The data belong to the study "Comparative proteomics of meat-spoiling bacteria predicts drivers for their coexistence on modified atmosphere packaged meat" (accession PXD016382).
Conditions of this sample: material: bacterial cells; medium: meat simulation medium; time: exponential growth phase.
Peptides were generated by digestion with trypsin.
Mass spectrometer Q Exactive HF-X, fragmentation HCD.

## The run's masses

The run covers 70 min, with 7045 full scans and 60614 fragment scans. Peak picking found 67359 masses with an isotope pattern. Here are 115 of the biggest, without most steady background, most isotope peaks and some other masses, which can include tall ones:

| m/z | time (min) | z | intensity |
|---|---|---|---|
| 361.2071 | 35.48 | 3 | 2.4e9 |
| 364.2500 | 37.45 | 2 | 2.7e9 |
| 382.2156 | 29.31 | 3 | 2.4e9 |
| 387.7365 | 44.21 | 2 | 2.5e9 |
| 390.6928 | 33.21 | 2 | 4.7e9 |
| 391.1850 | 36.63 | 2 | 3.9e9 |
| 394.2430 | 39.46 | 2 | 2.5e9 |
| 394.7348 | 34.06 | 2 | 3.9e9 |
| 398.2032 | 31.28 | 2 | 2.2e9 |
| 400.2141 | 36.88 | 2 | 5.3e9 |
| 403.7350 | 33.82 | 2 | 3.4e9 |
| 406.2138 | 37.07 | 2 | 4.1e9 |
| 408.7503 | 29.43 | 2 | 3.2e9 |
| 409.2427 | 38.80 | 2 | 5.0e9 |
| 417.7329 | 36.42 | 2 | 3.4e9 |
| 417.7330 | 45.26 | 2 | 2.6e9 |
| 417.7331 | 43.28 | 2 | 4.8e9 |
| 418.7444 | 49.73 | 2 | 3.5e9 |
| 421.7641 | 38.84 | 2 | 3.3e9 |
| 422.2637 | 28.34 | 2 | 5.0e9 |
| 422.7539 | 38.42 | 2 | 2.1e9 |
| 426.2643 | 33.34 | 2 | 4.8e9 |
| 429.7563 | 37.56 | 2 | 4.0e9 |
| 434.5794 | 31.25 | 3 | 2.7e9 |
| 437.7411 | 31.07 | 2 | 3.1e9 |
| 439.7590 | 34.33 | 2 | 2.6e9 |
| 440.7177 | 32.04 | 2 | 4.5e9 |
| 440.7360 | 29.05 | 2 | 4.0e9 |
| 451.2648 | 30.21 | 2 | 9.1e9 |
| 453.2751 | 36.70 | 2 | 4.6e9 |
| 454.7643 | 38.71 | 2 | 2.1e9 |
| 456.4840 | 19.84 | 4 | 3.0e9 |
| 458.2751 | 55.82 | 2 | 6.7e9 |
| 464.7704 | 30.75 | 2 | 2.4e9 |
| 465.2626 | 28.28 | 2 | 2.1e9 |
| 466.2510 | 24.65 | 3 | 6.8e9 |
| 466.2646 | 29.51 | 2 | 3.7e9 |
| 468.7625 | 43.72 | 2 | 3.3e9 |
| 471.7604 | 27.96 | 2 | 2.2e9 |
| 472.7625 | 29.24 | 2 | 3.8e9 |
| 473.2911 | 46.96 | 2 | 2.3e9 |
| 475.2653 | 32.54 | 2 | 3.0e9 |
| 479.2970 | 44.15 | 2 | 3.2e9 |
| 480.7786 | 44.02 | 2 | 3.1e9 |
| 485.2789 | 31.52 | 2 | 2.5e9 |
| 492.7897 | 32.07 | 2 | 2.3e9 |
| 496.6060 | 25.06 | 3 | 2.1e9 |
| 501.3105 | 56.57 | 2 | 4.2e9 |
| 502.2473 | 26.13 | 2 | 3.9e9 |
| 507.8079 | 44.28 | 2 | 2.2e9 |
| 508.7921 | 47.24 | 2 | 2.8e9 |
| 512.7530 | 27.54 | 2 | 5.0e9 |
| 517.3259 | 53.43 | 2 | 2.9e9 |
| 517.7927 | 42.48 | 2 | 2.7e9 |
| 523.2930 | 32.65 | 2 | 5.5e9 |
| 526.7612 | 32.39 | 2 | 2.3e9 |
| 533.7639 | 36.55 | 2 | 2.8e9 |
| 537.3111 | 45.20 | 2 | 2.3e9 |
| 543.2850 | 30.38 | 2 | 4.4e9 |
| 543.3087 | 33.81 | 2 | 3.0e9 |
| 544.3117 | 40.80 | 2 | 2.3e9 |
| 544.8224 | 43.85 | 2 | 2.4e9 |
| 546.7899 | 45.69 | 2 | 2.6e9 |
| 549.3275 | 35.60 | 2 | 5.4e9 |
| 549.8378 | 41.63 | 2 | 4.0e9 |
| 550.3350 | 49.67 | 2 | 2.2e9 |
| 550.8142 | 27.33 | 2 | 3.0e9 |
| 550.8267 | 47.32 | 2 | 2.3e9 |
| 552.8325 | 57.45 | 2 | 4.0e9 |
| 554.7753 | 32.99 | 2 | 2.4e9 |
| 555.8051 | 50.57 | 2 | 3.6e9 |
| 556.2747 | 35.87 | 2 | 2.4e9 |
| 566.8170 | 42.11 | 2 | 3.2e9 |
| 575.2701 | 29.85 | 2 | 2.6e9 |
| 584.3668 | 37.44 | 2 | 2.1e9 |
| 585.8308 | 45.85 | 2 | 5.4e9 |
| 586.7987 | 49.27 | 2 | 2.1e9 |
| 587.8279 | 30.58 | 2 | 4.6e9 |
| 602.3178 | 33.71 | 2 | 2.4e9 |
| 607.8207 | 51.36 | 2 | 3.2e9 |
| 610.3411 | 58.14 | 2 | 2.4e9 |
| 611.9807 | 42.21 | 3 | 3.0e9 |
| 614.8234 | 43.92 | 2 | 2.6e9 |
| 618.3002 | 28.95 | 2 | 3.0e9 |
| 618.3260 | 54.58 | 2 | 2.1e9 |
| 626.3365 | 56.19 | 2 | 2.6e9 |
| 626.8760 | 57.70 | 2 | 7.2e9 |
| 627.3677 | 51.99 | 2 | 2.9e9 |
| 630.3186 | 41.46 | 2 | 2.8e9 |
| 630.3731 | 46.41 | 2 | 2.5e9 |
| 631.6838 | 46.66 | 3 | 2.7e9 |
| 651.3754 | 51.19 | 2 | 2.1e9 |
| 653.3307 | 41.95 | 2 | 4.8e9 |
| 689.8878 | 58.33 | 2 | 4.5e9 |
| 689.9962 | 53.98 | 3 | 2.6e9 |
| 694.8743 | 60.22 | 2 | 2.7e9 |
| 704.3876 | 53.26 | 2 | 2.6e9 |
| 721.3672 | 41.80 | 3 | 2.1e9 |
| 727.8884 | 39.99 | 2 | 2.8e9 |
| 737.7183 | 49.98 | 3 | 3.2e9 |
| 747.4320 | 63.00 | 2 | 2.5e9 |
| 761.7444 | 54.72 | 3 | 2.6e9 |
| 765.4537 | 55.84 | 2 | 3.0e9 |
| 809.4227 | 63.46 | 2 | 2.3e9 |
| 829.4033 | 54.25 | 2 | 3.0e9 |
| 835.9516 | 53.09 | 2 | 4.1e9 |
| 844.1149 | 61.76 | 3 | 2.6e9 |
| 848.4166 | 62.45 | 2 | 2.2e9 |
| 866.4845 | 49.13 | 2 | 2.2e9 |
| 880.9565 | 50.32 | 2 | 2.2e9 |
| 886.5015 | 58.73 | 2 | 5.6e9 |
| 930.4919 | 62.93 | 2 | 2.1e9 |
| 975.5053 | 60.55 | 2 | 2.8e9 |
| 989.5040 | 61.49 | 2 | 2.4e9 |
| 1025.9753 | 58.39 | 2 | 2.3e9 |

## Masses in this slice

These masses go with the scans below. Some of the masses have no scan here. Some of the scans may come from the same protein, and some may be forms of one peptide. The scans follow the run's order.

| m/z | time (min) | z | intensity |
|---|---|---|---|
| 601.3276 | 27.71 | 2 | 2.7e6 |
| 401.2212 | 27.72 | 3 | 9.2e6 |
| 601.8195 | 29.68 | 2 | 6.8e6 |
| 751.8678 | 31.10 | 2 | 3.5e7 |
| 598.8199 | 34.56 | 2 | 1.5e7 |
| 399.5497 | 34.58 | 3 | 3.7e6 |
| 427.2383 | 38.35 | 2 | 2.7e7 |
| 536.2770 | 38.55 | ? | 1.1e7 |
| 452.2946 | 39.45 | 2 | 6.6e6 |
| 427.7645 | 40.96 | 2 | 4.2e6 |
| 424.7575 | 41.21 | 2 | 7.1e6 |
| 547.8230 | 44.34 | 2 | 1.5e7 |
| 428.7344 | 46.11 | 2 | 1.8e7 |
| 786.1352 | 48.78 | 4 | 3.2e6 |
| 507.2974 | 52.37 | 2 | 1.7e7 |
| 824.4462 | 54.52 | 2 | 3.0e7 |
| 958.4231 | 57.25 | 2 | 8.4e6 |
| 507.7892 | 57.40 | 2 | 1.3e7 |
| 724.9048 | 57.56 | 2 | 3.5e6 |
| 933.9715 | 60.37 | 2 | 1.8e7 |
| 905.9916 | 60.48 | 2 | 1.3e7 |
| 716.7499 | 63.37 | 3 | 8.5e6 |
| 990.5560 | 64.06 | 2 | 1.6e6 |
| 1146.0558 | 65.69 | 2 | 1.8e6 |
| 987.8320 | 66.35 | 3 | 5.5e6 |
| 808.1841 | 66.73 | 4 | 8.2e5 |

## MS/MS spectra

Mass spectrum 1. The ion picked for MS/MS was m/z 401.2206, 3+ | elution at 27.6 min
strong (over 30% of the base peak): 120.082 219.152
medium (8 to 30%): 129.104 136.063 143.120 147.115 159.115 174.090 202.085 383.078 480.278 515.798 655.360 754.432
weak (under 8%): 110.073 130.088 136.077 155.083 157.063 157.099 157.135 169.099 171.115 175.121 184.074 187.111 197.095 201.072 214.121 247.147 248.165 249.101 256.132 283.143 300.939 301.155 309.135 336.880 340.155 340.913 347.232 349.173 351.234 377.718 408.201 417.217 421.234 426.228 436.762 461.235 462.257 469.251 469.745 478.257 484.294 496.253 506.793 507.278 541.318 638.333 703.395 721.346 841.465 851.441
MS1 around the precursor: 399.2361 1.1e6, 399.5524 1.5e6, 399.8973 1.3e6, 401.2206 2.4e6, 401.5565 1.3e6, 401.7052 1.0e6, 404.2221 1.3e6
Peak identities:
  120.082 imm. F
  219.152 a2
  655.360 y6
  129.104 y1-H2O
  202.085 int(NS)
  147.115 y1
  174.090 int(NS-CO)
  754.432 y7
  159.115 int(SV-CO)
  408.201 int(VNGH)
  248.165 y2
  247.147 b2
  841.465 y8
  130.088 y1-NH3
  421.234 y8++
  110.073 imm. H
  541.318 y5
  283.143 int(VNS-H2O)
  187.111 int(SV)
  301.155 int(VNS)
  309.135 int(NGH)
  214.121 int(VN)
  347.232 y3
  469.745 y9-NH3++
  469.251 y9-H2O++
  478.257 y9++
  184.074 int(NS-H2O)
  638.333 y6-NH3
  484.294 y4
  169.099 int(SV-H2O)
  377.718 y7++
Putative IDs:
1. FVNSVNGHVTK (confidence 99%)
Source protein: GTP diphosphokinase (KIJ12_02345, A0A9Q3SX77)

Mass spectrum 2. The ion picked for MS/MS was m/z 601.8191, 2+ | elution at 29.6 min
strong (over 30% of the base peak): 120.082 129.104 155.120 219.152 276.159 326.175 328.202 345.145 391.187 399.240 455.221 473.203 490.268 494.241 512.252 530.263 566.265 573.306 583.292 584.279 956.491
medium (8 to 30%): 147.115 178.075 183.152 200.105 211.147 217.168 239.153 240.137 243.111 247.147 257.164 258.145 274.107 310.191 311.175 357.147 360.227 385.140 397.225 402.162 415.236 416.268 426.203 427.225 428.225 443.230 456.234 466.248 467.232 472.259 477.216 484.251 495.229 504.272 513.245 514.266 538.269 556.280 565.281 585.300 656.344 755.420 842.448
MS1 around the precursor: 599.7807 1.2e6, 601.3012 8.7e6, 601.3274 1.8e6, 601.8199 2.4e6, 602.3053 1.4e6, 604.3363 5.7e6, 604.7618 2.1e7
Compared with scan 1, this peptide measures about 0.98 Da heavier. Recurring here: that scan's b2 and y1. Moved by the same mass: that scan's y6 to 656.344, y7 to 755.420, y8 to 842.448.
Peak identities:
  219.152 a2
  129.104 y1-H2O
  530.263 b5-NH3
  120.082 imm. F
  956.491 y9
  656.344 y6
  247.147 b2
  147.115 y1
  842.448 y8
  755.420 y7
Putative IDs:
1. FVNSVN(+0.98)GHVTK (confidence 70%)
Source protein: GTP diphosphokinase (KIJ12_02345, A0A9Q3SX77), if the peptide is right

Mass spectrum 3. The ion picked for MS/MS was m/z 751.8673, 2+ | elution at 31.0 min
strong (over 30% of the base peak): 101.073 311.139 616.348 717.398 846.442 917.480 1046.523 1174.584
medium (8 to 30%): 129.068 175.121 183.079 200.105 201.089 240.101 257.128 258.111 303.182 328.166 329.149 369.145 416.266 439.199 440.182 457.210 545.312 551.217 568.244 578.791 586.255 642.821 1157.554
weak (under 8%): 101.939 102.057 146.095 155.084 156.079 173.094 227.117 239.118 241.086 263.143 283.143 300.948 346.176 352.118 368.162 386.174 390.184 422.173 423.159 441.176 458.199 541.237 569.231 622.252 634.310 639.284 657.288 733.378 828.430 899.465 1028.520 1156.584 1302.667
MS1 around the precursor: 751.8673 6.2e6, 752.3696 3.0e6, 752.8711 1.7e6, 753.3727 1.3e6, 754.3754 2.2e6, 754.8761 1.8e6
Peak identities:
  917.480 y8
  1046.523 y9
  717.398 y6
  846.442 y7
  311.139 b3-H2O
  1174.584 y10
  101.073 imm. Q
  616.348 y5
  642.821 y11-H2O++
  240.101 int(QE-H2O)
  545.312 y4
  416.266 y3
  329.149 b3
  568.244 b5-H2O
  439.199 b4-H2O
  175.121 y1
  258.111 int(QE)
  303.182 y2
  183.079 b2-H2O
  257.128 int(QQ)
  200.105 int(AQ)
  1157.554 y10-NH3
  578.791 y10-H2O++
  328.166 int(AQQ)
  457.210 b4
  440.182 b4-NH3
  586.255 b5
  201.089 b2
  569.231 b5-NH3
  1028.520 y9-H2O
  828.430 y7-H2O
  173.094 a2
  639.284 b6-H2O
  657.288 b6
  899.465 y8-H2O
  386.174 int(QQE)
  102.057 a1
  368.162 int(QQE-H2O)
Putative IDs:
1. EAQQEAETAELQR (confidence 99%)
Source protein: GTP diphosphokinase (KIJ12_02345, A0A9Q3SX77)

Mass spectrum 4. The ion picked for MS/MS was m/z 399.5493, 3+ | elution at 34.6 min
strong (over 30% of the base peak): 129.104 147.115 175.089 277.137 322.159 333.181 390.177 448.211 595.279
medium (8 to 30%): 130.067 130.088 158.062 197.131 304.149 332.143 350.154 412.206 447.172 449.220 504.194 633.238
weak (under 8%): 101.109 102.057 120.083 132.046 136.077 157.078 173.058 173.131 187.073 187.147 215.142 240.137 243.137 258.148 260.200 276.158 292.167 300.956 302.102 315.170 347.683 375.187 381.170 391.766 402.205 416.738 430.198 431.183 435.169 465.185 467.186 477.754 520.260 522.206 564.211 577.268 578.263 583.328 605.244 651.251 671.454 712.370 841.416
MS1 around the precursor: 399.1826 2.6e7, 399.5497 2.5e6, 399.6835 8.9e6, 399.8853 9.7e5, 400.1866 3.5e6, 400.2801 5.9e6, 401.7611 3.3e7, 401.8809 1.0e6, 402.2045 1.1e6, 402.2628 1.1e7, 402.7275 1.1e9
Peak identities:
  147.115 y1
  129.104 y1-H2O
  130.088 y1-NH3
  412.206 y7-H2O++
  215.142 a2
  102.057 a1
  347.683 y6-H2O++
  712.370 y6
  243.137 b2
  260.200 y2
  477.754 y8++
  583.328 y5
  841.416 y7
  101.109 imm. K
  292.167 y5++
Putative IDs:
1. ELLEEGHEIK (confidence 90%)
Source protein: GTP diphosphokinase (KIJ12_02345, A0A9Q3SX77)

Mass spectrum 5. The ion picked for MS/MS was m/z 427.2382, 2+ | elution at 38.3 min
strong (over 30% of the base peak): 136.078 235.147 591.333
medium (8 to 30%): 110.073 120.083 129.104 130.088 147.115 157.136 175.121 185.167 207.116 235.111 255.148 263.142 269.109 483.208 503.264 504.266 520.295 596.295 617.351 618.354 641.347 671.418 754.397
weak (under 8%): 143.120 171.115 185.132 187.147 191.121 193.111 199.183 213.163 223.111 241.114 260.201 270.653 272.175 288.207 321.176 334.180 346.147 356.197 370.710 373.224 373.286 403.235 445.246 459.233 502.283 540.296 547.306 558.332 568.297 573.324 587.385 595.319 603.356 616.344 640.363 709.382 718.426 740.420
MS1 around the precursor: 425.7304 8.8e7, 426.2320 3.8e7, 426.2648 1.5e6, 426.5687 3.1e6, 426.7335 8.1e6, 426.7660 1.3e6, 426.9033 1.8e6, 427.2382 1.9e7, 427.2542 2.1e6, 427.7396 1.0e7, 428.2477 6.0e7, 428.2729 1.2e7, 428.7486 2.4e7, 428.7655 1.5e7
Peak identities:
  591.333 y5
  136.078 imm. Y
  235.147 a2
  754.397 y6
  207.116 int(YA-CO)
  120.083 imm. F
  520.295 y4
  263.142 b2
  255.148 y2-NH3
  175.121 y1
  235.111 int(YA)
  503.264 y4-NH3
  272.175 y2
  373.224 y3
  334.180 b3
  356.197 y3-NH3
  573.324 y5-H2O
  502.283 y4-H2O
Putative IDs:
1. VYAFTPR (confidence 99%)
Source protein: GTP diphosphokinase (KIJ12_02345, A0A9Q3SX77)

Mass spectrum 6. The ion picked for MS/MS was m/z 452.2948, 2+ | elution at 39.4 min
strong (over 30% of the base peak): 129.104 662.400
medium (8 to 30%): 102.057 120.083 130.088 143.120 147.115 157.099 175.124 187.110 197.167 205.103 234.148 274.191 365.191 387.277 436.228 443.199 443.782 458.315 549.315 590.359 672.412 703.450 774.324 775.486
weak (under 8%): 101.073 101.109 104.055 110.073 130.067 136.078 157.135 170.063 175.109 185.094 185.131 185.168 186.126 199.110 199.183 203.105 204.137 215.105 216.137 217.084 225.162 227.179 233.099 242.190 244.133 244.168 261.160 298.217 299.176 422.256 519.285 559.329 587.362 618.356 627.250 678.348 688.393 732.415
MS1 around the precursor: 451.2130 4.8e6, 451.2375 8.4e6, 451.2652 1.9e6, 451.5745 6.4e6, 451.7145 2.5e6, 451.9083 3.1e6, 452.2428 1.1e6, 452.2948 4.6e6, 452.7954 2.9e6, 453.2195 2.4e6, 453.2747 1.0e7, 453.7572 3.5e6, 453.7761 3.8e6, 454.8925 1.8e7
Peak identities:
  129.104 y1-H2O
  662.400 y6
  775.486 y7
  147.115 y1
  130.088 y1-NH3
  234.148 y2
  443.782 parent-NH3++
  549.315 y5
  436.228 y4
  365.191 y3
  298.217 int(LLA)
  101.109 a1
  242.190 b2
  225.162 b2-NH3
  216.137 y2-H2O
  104.055 imm. M
Putative IDs:
1. KLLLAMSK (confidence 99%)
Source protein: GTP diphosphokinase (KIJ12_02345, A0A9Q3SX77)

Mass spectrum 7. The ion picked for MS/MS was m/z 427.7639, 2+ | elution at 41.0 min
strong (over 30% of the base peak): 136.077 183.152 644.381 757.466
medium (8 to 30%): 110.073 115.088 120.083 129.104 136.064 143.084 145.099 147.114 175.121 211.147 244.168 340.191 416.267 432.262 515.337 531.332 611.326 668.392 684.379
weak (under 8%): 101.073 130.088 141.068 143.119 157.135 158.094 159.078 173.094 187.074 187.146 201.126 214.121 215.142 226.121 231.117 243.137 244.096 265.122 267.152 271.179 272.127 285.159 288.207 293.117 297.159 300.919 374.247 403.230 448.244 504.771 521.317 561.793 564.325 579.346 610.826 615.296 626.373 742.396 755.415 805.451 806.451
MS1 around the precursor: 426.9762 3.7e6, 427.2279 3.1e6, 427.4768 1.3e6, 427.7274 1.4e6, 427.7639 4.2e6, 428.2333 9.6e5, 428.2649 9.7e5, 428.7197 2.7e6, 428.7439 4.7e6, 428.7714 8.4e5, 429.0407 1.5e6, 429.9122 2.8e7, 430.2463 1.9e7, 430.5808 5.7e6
Peak identities:
  644.381 y5
  183.152 a2
  757.466 y6
  515.337 y4
  211.147 b2
  175.121 y1
  340.191 b3
  416.267 y3
  288.207 y2
  158.094 y1-NH3
  626.373 y5-H2O
  243.137 int(LE)
  271.179 y2-NH3
  101.073 imm. Q
  215.142 int(LE-CO)
Putative IDs:
1. PLEVQIR (confidence 99%)
Source protein: GTP diphosphokinase (KIJ12_02345, A0A9Q3SX77)

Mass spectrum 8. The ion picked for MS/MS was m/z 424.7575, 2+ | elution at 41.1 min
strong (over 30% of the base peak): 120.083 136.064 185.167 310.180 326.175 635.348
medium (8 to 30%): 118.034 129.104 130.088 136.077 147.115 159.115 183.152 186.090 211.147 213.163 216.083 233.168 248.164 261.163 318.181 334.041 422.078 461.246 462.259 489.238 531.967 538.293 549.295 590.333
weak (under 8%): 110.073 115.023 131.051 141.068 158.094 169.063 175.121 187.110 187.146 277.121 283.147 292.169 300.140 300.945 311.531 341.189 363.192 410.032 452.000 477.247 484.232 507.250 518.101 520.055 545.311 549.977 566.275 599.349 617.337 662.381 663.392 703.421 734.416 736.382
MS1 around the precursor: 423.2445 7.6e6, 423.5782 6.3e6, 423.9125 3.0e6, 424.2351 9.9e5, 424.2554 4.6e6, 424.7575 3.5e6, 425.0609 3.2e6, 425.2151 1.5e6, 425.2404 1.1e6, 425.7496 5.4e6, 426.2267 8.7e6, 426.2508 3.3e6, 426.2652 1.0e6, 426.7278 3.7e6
Peak identities:
  185.167 a2
  635.348 y5
  326.175 int(PLD)
  310.180 y2
  213.163 b2
  318.181 y5++
  129.104 y1-H2O
  147.115 y1
  538.293 y4
  136.077 imm. Y
  489.238 int(PLDY)
  130.088 y1-NH3
  734.416 y6
  292.169 y2-H2O
  617.337 y5-H2O
Putative IDs:
1. IVPLDYK picked at isotope +1 (confidence 99%)
Source protein: GTP diphosphokinase (KIJ12_02345, A0A9Q3SX77)

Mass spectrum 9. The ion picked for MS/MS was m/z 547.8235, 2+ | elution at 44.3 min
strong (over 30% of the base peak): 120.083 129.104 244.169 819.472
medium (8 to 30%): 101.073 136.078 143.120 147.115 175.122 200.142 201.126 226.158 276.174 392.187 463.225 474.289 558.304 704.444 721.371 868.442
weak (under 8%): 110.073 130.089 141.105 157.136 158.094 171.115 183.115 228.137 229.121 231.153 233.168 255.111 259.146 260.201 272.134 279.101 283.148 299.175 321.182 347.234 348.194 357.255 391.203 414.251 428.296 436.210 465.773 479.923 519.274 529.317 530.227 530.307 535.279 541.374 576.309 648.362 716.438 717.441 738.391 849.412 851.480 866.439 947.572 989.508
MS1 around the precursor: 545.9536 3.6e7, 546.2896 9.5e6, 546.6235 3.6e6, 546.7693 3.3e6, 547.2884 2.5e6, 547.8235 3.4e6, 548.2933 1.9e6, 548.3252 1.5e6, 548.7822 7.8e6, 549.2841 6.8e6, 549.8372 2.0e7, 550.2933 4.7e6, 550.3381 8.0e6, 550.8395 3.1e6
Peak identities:
  129.104 y1-H2O
  244.169 y2
  120.083 imm. F
  819.472 y7
  463.225 int(DYIA)
  474.289 y8++
  721.371 b6-NH3
  147.115 y1
  392.187 int(DYI)
  276.174 b2
  136.078 imm. Y
  704.444 y6
  226.158 y2-H2O
  391.203 b3
  357.255 y3
  851.480 b7
  428.296 y4
  738.391 b6
  130.089 y1-NH3
  465.773 y8-NH3++
  541.374 y5
  259.146 b2-NH3
  947.572 y8
  348.194 int(YIA)
Putative IDs:
1. FKDYIALPK (confidence 99%)
Source protein: GTP diphosphokinase (KIJ12_02345, A0A9Q3SX77)

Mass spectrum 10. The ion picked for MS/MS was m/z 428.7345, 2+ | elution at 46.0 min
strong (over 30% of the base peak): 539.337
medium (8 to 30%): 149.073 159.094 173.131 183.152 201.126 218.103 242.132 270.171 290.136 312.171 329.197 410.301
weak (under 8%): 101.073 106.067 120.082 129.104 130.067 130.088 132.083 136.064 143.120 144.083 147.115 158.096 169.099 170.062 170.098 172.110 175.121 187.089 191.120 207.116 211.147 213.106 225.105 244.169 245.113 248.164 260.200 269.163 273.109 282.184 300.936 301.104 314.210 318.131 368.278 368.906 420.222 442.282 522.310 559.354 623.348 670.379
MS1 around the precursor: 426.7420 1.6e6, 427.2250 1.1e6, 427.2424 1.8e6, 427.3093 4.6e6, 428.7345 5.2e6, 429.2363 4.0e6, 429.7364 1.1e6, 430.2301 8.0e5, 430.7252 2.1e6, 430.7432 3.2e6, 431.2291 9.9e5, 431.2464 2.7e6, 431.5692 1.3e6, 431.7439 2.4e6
Peak identities:
  539.337 y5
  329.197 y3
  290.136 a2
  159.094 imm. W
  183.152 int(PL-CO)
  312.171 y3-NH3
  270.171 y5++
  211.147 int(PL)
  670.379 y6
  175.121 y1
  442.282 y4
  318.131 b2
  522.310 y5-NH3
  420.222 parent-NH3++
  158.096 y1-NH3
Putative IDs:
1. WMPLPGR (confidence 99%)
Source protein: GTP diphosphokinase (KIJ12_02345, A0A9Q3SX77)

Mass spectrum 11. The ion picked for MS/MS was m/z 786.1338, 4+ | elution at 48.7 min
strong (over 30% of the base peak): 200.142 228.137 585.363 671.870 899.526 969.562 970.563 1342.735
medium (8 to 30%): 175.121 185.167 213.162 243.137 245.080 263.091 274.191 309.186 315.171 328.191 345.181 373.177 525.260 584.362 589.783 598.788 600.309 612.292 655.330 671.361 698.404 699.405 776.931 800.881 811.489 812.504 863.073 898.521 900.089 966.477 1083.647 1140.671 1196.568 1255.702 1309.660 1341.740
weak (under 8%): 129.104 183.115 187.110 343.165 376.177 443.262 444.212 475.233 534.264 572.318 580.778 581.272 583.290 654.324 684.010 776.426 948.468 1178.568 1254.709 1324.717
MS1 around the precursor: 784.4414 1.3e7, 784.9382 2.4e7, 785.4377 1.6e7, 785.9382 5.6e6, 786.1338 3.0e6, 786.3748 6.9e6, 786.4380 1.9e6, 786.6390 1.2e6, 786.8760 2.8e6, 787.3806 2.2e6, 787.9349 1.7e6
Peak identities:
  185.167 a2
  328.191 b3
  800.881 y14++
  863.073 y22+++
  175.121 y1
  213.162 b2
  612.292 y5
  475.233 y4
Putative IDs:
1. LVDVQWEDEEGLKPNYDADLTVHGENR (confidence 90%)
Source protein: GTP diphosphokinase (KIJ12_02345, A0A9Q3SX77)
Looks chimeric with: EGGHTVGAGTVTEIED (2+, m/z 786.37): y2 263.091, y3 376.177, b6 581.272, b11 966.477, b13 1196.568, b14 1309.660

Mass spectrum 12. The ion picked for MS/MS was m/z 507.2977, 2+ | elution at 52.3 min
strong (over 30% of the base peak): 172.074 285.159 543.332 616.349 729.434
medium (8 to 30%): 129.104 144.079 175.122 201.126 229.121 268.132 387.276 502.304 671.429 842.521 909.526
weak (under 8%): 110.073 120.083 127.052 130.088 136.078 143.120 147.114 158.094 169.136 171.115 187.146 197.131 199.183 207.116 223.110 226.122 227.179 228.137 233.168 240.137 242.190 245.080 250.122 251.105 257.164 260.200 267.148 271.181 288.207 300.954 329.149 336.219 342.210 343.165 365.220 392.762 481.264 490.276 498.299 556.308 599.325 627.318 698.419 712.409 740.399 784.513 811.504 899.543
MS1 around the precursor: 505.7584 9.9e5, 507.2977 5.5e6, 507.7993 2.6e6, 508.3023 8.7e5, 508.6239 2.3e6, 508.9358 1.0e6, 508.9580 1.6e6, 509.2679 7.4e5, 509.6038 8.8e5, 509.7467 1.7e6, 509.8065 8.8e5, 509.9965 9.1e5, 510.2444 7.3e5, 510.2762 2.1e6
Peak identities:
  729.434 y6
  616.349 y5
  172.074 b2
  285.159 b3
  387.276 y3
  175.122 y1
  502.304 y4
  842.521 y7
  144.079 a2
  268.132 b3-NH3
  899.543 y8
  288.207 y2
  599.325 y5-NH3
  267.148 b3-H2O
  143.120 int(GL-CO)
  199.183 int(LL-CO)
  257.164 a3
  712.409 y6-NH3
  228.137 int(LN)
  171.115 int(GL)
  343.165 int(LND)
  227.179 int(LL)
  365.220 y6++
  627.318 b6
  329.149 int(NDV)
  271.181 y2-NH3
  158.094 y1-NH3
Putative IDs:
1. NGLLNDVLR (confidence 99%)
Source protein: GTP diphosphokinase (KIJ12_02345, A0A9Q3SX77)

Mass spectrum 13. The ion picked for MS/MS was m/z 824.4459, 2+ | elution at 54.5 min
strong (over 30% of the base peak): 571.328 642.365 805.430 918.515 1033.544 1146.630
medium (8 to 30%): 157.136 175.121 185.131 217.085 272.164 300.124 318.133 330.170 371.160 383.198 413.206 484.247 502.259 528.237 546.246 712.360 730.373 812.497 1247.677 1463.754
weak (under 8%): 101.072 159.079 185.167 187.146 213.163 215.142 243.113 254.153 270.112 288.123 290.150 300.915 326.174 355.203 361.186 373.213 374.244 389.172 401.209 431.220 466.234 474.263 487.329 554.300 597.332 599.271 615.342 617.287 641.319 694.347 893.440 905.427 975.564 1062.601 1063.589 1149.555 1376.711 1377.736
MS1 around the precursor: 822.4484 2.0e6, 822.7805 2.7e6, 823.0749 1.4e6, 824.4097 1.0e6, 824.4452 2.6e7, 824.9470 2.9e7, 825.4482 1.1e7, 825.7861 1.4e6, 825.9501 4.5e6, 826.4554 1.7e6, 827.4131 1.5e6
Peak identities:
  805.430 y7
  1033.544 y9
  571.328 y5
  642.365 y6
  918.515 y8
  1146.630 y10
  185.131 b2
  1247.677 y11
  157.136 a2
  175.121 y1
  484.247 b5-H2O
  730.373 b7
  318.133 int(SET)
  1463.754 y13
  217.085 int(SE)
  502.259 b5
  272.164 b3
  300.124 int(SET-H2O)
  712.360 b7-H2O
  330.170 int(TLD)
  383.198 b4-H2O
  389.172 int(ASET)
  254.153 b3-H2O
  597.332 b6-H2O
  474.263 a5
  401.209 b4
  554.300 y5-NH3
  361.186 y3
  270.112 int(ASE-H2O)
  290.150 y2
  1376.711 y12
  215.142 int(TL)
  615.342 b6
  288.123 int(ASE)
  187.146 int(TL-CO)
  373.213 a4
  431.220 int(SETL)
  159.079 int(AS)
Putative IDs:
1. IASETLDIYAPLADR (confidence 99%)
Source protein: GTP diphosphokinase (KIJ12_02345, A0A9Q3SX77)
Looks chimeric with: LVQNMSYPIDINLK (2+, m/z 824.45): b2 213.163, y3 374.244, y4 487.329, y7 812.497, y8 975.564, y9 1062.601

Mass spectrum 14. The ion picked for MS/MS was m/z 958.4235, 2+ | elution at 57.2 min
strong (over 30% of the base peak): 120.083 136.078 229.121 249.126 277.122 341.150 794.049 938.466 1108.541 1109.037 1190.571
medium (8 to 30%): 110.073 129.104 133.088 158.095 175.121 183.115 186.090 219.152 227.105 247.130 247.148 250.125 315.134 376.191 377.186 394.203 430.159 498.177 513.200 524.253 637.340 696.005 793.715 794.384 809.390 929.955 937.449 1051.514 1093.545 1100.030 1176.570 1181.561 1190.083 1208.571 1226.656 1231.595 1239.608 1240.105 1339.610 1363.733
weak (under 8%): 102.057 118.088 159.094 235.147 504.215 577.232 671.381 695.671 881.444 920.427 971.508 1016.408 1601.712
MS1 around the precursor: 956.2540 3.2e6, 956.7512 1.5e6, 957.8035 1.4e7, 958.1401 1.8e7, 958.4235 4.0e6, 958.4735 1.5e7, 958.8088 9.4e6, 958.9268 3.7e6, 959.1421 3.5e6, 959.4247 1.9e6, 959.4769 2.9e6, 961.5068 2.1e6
Peak identities:
  120.083 imm. F
  1093.545 y10
  937.449 y8
  1208.571 y11
  186.090 b2
  809.390 y7
  377.186 y3
  1339.610 y12
  376.191 int(DLF)
  637.340 y5
  430.159 b4
  158.095 a2
  175.121 y1
  315.134 b3
  524.253 y4
  102.057 imm. E
  1601.712 y14
  920.427 y8-NH3
  577.232 b5
Putative IDs:
1. NAEDFMDGVQGDLFSDR (confidence 99%)
Source protein: GTP diphosphokinase (KIJ12_02345, A0A9Q3SX77)

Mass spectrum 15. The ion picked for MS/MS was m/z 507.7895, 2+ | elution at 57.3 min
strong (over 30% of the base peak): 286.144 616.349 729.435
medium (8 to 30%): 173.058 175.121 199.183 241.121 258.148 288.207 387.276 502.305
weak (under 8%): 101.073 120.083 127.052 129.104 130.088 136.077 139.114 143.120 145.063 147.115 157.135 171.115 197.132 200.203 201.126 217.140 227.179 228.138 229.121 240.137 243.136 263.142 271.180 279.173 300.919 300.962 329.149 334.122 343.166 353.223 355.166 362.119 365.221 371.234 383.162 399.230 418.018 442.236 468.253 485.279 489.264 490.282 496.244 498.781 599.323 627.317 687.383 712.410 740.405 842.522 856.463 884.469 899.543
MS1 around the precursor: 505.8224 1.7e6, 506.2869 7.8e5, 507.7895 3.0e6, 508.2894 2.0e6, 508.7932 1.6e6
Relative to scan 12, the neutral mass is about 0.98 Da heavier. Recurring here: that scan's y2, y3, y4, y5, y6, y6++, y7 and y8. Shifted by that mass: scan 12's b2 to 173.058, b3 to 286.144.
Peak identities:
  616.349 y5
  729.435 y6
  286.144 b3
  258.148 a3
  502.305 y4
  387.276 y3
  175.121 y1
  288.207 y2
  199.183 int(LL-CO)
  173.058 b2
  143.120 int(GL-CO)
  599.323 y5-NH3
  371.234 a4
  842.522 y7
  899.543 y8
  227.179 int(LL)
  145.063 a2
  171.115 int(GL)
  712.410 y6-NH3
  271.180 y2-NH3
  228.138 int(LN)
  399.230 b4
  485.279 y4-NH3
  329.149 int(NDV)
  343.166 int(LND)
  365.221 y6++
  496.244 b5-NH3
  442.236 int(LNDV)
  498.781 parent-H2O++
Putative IDs:
1. N(+0.98)GLLNDVLR (confidence 99%)
Source protein: GTP diphosphokinase (KIJ12_02345, A0A9Q3SX77)

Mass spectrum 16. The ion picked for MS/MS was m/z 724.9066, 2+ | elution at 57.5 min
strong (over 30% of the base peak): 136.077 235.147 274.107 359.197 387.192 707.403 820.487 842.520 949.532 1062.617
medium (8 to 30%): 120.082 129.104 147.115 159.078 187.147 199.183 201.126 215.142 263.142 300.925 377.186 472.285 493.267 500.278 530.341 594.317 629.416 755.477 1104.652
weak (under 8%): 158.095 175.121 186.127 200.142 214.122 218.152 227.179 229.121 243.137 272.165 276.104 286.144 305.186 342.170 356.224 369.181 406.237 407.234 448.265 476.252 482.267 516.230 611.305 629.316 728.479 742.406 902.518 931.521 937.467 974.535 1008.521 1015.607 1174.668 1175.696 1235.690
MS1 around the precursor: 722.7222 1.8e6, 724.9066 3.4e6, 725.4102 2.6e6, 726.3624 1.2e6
Peak identities:
  274.107 b3
  949.532 y9
  1062.617 y10
  387.192 b4
  359.197 a4
  707.403 y7
  820.487 y8
  594.317 y6
  187.147 int(IT-CO)
  215.142 int(IT)
  493.267 y5
  201.126 y2-NH3
  500.278 b5
  159.078 b2
  199.183 int(II-CO)
  129.104 y1-H2O
  147.115 y1
  472.285 a5
  227.179 int(II)
  629.316 b6
  243.137 int(IE)
  406.237 y4
  218.152 y2
  305.186 y3
  931.521 y9-H2O
  229.121 int(DI)
  1175.696 y11
  356.224 int(IIE)
  611.305 b6-H2O
  286.144 int(GDI)
  369.181 b4-H2O
  482.267 b5-H2O
  200.142 y2-H2O
  742.406 b7
Putative IDs:
1. TGDIIEIITSTSAK (confidence 99%)
Source protein: GTP diphosphokinase (KIJ12_02345, A0A9Q3SX77)

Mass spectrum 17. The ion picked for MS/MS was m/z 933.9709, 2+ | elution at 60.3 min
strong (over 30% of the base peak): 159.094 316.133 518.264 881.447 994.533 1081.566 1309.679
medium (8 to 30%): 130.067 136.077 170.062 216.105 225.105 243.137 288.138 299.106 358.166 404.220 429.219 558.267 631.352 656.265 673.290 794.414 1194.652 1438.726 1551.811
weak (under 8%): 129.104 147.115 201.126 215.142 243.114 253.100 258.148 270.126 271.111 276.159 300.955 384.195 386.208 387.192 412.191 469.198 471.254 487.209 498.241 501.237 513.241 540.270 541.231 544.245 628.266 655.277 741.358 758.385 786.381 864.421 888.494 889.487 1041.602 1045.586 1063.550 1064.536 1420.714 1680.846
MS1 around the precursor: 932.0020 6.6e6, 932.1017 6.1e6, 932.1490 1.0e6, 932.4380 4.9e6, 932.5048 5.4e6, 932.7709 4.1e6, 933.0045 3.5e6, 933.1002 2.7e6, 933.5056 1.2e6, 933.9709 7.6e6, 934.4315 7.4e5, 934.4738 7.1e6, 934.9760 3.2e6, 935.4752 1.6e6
Peak identities:
  316.133 b2
  1081.566 y9
  881.447 y7
  159.094 imm. W
  518.264 y4
  1309.679 y11
  994.533 y8
  288.138 a2
  1551.811 y13
  1438.726 y12
  794.414 y6
  631.352 y5
  1194.652 y10
  429.219 b3
  358.166 int(LED)
  136.077 imm. Y
  673.290 b5
  243.137 int(EL)
  558.267 b4
  404.220 y3
  147.115 y1
  501.237 y4-NH3
  786.381 b6
  215.142 int(EL-CO)
  655.277 b5-H2O
  387.192 y3-NH3
  201.126 int(LS)
  386.208 y3-H2O
  487.209 int(ELED)
  758.385 a6
  471.254 int(LEDL)
  276.159 y2
  1063.550 y9-H2O
  258.148 y2-H2O
  129.104 y1-H2O
  243.114 int(NQ)
  1420.714 y12-H2O
  1064.536 y9-NH3
  1680.846 y14
  864.421 y7-NH3
Putative IDs:
1. WELEDLSLSYLNQEK (confidence 99%)
Source protein: GTP diphosphokinase (KIJ12_02345, A0A9Q3SX77)

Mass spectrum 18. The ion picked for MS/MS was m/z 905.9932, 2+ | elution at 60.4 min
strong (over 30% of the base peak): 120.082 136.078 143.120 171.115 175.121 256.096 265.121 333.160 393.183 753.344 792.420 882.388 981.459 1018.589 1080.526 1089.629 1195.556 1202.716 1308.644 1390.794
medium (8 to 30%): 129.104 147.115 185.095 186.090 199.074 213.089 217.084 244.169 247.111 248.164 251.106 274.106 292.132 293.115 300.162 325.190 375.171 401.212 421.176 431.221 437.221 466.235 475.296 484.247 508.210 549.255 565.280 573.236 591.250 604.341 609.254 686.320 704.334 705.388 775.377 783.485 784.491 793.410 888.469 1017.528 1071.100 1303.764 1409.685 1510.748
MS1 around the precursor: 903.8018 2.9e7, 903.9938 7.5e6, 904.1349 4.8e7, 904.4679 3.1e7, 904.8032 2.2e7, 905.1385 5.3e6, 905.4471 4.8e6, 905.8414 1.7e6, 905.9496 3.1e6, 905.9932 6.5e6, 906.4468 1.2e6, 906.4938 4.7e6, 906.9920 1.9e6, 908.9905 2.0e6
Peak identities:
  1089.629 y10
  792.420 y7
  1018.589 y9
  120.082 imm. F
  256.096 b3-H2O
  1202.716 y11
  1390.794 y13
  393.183 a4
  274.106 b3
  421.176 b4
  705.388 y6
  591.250 b6-H2O
  1303.764 y12
  475.296 y4
  704.334 b7-H2O
  217.084 b2
  248.164 y2
  775.377 b8-H2O
  888.469 y8-NH3
  147.115 y1
  129.104 y1-H2O
  199.074 b2-H2O
  292.132 int(GFS)
  609.254 b6
  431.221 int(LSTE)
  508.210 b5
  604.341 y5
Putative IDs:
1. DTGFSTIAILSTENLTK (confidence 90%)
Source protein: GTP diphosphokinase (KIJ12_02345, A0A9Q3SX77)
Looks chimeric with: GIETTLDVVEGMQFDR (2+, m/z 905.45): b2 171.115, y1 175.121, b3 300.162, y3 437.221, y4 565.280, y6 753.344, y7 882.388, y8 981.459, y9 1080.526, y10 1195.556, y11 1308.644, y12 1409.685, y13 1510.748

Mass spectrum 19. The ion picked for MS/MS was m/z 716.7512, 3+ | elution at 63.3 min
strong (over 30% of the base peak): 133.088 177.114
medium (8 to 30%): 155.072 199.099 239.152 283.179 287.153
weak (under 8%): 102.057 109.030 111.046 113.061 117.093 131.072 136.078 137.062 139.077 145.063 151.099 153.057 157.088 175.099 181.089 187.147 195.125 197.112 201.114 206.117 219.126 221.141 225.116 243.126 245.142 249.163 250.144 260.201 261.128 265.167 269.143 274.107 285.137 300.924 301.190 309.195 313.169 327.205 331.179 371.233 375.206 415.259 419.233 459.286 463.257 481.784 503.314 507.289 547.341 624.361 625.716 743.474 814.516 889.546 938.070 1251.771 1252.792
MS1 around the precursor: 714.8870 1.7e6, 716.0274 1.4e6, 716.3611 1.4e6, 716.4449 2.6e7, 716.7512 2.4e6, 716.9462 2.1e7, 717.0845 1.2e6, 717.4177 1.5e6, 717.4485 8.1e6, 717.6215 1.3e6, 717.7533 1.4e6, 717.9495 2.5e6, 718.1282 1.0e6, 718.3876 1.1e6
Peak identities:
  195.125 y3++
  938.070 y17++
  371.233 y3-H2O
  102.057 imm. E
  136.078 imm. Y
  145.063 b2
  1251.771 y12
  625.716 y17+++
  274.107 b3
  889.546 y16++
  743.474 y7
  814.516 y8
  260.201 y2
Putative IDs:
1. SGEPYIIHPIQVAGILAELK (confidence 90%)
Source protein: GTP diphosphokinase (KIJ12_02345, A0A9Q3SX77)

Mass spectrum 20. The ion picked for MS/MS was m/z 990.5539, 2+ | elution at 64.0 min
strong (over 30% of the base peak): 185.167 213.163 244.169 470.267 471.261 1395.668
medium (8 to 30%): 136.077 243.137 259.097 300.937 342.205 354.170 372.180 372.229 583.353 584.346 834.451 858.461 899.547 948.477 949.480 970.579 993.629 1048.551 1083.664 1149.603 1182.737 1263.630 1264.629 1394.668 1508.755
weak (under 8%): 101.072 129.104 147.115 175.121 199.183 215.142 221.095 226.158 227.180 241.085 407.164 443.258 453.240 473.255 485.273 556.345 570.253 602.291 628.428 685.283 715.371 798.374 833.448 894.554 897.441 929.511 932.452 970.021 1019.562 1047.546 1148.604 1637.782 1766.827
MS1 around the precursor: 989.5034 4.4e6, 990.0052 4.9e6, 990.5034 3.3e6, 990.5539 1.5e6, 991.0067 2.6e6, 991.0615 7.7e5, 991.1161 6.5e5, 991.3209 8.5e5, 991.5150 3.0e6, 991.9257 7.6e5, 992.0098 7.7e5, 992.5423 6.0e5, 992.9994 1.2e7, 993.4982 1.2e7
Peak identities:
  970.579 y9
  1083.664 y10
  1182.737 y11
  583.353 y11-NH3++
  899.547 y8
  570.253 b6
  897.441 b9
  685.283 b7
  628.428 y5
  101.072 imm. Q
  798.374 b8
  175.121 y1
Putative IDs:
1. (-17.03)-QKGSADDIVIAGVDNLLIR (confidence 90%)
Source protein: GTP diphosphokinase (KIJ12_02345, A0A9Q3SX77)
Looks chimeric with: VIEELMDTVDSYIPEPK (2+, m/z 989.50): y1 147.115, b2 213.163, y2 244.169, b3 342.205, y4 470.267, y7 833.448, y8 948.477, y9 1047.546, y10 1148.604, y11 1263.630, y12 1394.668

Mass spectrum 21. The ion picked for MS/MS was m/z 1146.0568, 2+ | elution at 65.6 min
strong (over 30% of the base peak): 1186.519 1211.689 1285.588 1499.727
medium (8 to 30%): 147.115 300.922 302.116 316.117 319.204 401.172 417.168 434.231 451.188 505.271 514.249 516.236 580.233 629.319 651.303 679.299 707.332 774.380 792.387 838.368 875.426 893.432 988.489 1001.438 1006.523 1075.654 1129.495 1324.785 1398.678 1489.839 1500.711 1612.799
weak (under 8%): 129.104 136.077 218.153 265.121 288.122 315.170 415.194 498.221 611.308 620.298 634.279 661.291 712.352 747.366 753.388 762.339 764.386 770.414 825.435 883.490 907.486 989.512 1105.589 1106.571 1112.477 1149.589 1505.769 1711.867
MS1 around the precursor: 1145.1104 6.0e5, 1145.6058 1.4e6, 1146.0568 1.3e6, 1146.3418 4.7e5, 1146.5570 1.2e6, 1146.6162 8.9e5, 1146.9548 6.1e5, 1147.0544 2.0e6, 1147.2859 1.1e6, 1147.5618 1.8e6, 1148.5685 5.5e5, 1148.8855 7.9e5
Peak identities:
  1186.519 y11
  1285.588 y12
  1499.727 y14
  1398.678 y13
  1612.799 y15
  1001.438 y9
  679.299 b6
  875.426 b8-H2O
  707.332 y7
  505.271 y5
  838.368 y8
  580.233 b5
  417.168 int(TGEE)
  774.380 b7-H2O
  792.387 b7
  893.432 b8
  316.117 int(GEE)
  434.231 y4
  1129.495 y10
  147.115 y1
  651.303 a6
  319.204 y3
  1006.523 b9
  451.188 b4
  218.153 y2
  661.291 b6-H2O
  1105.589 b10
  288.122 int(TGE)
  620.298 y6
  265.121 b2
  136.077 imm. Y
  129.104 y1-H2O
  1711.867 y16
  1112.477 y10-NH3
Putative IDs:
1. YTGEEVLTLVGQYMSDADTAK (confidence 99%)
Source protein: GTP diphosphokinase (KIJ12_02345, A0A9Q3SX77)

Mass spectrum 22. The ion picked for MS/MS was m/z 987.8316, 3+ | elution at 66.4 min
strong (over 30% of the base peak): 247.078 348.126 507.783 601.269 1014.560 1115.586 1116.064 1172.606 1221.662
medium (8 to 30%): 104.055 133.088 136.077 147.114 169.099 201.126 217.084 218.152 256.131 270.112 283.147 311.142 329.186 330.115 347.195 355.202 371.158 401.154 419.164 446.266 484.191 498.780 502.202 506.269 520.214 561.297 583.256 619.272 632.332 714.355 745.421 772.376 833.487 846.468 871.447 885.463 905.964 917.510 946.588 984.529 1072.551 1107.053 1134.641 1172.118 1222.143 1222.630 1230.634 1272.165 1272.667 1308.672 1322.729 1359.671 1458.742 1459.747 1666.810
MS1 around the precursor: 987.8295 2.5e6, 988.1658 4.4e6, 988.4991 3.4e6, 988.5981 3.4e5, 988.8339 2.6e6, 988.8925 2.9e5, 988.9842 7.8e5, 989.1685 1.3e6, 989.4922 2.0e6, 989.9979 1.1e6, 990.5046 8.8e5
Peak identities:
  1014.560 y10
  348.126 b3
  247.078 b2
  601.269 b6-H2O
  507.783 y10++
  632.332 y6
  330.115 b3-H2O
  502.202 b5-H2O
  1272.667 y24++ 13C
  1172.118 y22++
  846.468 y8
  1359.671 y13
  446.266 y4
  401.154 b4-H2O
  218.152 y2
  1230.634 y12
  104.055 imm. M
  136.077 imm. Y
  347.195 y3
  745.421 y7
  561.297 y5
  1459.747 y14 13C
  714.355 b7-H2O
  1458.742 y14
  498.780 y10-H2O++
  917.510 y9
  217.084 int(DT)
  520.214 b5
  1107.053 y21-NH3++
  419.164 b4
  329.186 y3-H2O
  1272.165 y24++
  147.114 y1
  201.126 y2-NH3
  169.099 int(PA)
Putative IDs:
1. MDTATVISGYLHDVVEDTPATLADVEAK (confidence 99%)
Source protein: GTP diphosphokinase (KIJ12_02345, A0A9Q3SX77)
Looks chimeric with: YFDNNTSGMITLLEVMK (2+, m/z 988.50): b2 311.142, y4 506.269, y7 833.487, y10 1134.641, y12 1322.729

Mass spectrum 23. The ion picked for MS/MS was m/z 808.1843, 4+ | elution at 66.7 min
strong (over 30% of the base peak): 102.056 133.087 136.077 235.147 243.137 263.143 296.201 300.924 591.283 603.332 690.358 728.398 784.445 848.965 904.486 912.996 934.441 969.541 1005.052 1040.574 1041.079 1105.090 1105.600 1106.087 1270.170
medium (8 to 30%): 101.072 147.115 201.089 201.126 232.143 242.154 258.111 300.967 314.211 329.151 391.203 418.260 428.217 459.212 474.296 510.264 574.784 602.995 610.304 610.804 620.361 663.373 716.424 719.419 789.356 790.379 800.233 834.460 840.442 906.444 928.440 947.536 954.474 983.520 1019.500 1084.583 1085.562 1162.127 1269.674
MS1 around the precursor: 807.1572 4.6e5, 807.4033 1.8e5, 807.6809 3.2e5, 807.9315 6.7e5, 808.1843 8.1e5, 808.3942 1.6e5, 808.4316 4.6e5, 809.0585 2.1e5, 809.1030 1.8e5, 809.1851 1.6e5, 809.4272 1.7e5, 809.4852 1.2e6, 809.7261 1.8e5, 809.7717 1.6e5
Peak identities:
  912.996 y15++
  969.541 y16++
  235.147 a2
  848.965 y14++
  904.486 y15-NH3++
  1041.079 y18++ 13C
  784.445 y13++
  1105.600 y19++ 13C
  690.358 b6
  1005.052 y17++
  136.077 imm. Y
  263.143 b2
  1040.574 y18++
  591.283 b5
  102.056 imm. E
  603.332 y5-NH3
  1105.090 y19++
  1270.170 y22++ 13C
  243.137 int(EI)
  459.212 int(SEIE)
  947.536 y8
  719.419 y6
  1084.583 y9
  329.151 int(QEA)
  1019.500 b9
  258.111 int(QE)
  101.072 imm. Q
  663.373 y11++
  620.361 y5
  906.444 b8
  391.203 b3
  834.460 y7
  147.115 y1
  840.442 y14-NH3++
  428.217 int(VQEA)
  242.154 int(IQ)
  1269.674 y22++
  201.089 int(EA)
Putative IDs:
1. YVQEAVSEIEAAIQELELQHIDVYGRPK picked at isotope +2 (confidence 99%)
Source protein: GTP diphosphokinase (KIJ12_02345, A0A9Q3SX77)

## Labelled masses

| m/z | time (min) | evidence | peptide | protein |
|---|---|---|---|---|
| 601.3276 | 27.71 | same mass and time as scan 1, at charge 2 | FVNSVNGHVTK | GTP diphosphokinase (A0A9Q3SX77) |
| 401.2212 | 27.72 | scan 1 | FVNSVNGHVTK | GTP diphosphokinase (A0A9Q3SX77) |
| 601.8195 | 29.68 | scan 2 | FVNSVN(+0.98)GHVTK (uncertain) | GTP diphosphokinase (A0A9Q3SX77), if the peptide is right |
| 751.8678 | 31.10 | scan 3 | EAQQEAETAELQR | GTP diphosphokinase (A0A9Q3SX77) |
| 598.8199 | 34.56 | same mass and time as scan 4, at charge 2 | ELLEEGHEIK | GTP diphosphokinase (A0A9Q3SX77) |
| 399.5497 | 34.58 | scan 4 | ELLEEGHEIK | GTP diphosphokinase (A0A9Q3SX77) |
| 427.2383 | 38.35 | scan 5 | VYAFTPR | GTP diphosphokinase (A0A9Q3SX77) |
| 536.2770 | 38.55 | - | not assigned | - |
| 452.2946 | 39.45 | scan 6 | KLLLAMSK | GTP diphosphokinase (A0A9Q3SX77) |
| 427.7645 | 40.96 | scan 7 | PLEVQIR | GTP diphosphokinase (A0A9Q3SX77) |
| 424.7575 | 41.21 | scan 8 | IVPLDYK picked at isotope +1 | GTP diphosphokinase (A0A9Q3SX77) |
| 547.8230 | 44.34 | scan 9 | FKDYIALPK | GTP diphosphokinase (A0A9Q3SX77) |
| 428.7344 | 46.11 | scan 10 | WMPLPGR | GTP diphosphokinase (A0A9Q3SX77) |
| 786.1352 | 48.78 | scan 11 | LVDVQWEDEEGLKPNYDADLTVHGENR | GTP diphosphokinase (A0A9Q3SX77) |
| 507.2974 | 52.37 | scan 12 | NGLLNDVLR | GTP diphosphokinase (A0A9Q3SX77) |
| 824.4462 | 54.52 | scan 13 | IASETLDIYAPLADR | GTP diphosphokinase (A0A9Q3SX77) |
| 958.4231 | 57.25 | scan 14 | NAEDFMDGVQGDLFSDR | GTP diphosphokinase (A0A9Q3SX77) |
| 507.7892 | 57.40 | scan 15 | N(+0.98)GLLNDVLR | GTP diphosphokinase (A0A9Q3SX77) |
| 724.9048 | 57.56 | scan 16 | TGDIIEIITSTSAK | GTP diphosphokinase (A0A9Q3SX77) |
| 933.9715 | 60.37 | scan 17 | WELEDLSLSYLNQEK | GTP diphosphokinase (A0A9Q3SX77) |
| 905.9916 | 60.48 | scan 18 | DTGFSTIAILSTENLTK | GTP diphosphokinase (A0A9Q3SX77) |
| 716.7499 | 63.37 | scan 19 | SGEPYIIHPIQVAGILAELK | GTP diphosphokinase (A0A9Q3SX77) |
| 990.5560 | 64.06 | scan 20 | (-17.03)-QKGSADDIVIAGVDNLLIR | GTP diphosphokinase (A0A9Q3SX77) |
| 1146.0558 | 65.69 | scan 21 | YTGEEVLTLVGQYMSDADTAK | GTP diphosphokinase (A0A9Q3SX77) |
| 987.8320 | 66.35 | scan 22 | MDTATVISGYLHDVVEDTPATLADVEAK | GTP diphosphokinase (A0A9Q3SX77) |
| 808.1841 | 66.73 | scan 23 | YVQEAVSEIEAAIQELELQHIDVYGRPK picked at isotope +2 | GTP diphosphokinase (A0A9Q3SX77) |

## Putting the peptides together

- Scans 1, 3, 4, 5, 6, 7, 8, 9, 10, 11, 12, 13, 14, 15, 16, 17, 18, 19, 20, 21, 22 and 23: 21 peptides of GTP diphosphokinase (KIJ12_02345, A0A9Q3SX77). These scans cover residues 7-27, 46-93, 126-133, 163-177, 185-199, 217-244, 290-305, 323-329, 382-405, 441-447, 450-463, 507-523, 560-582, 592-610, 653-688 and 696-706 of its 745 residues. Scan 2 may belong here too.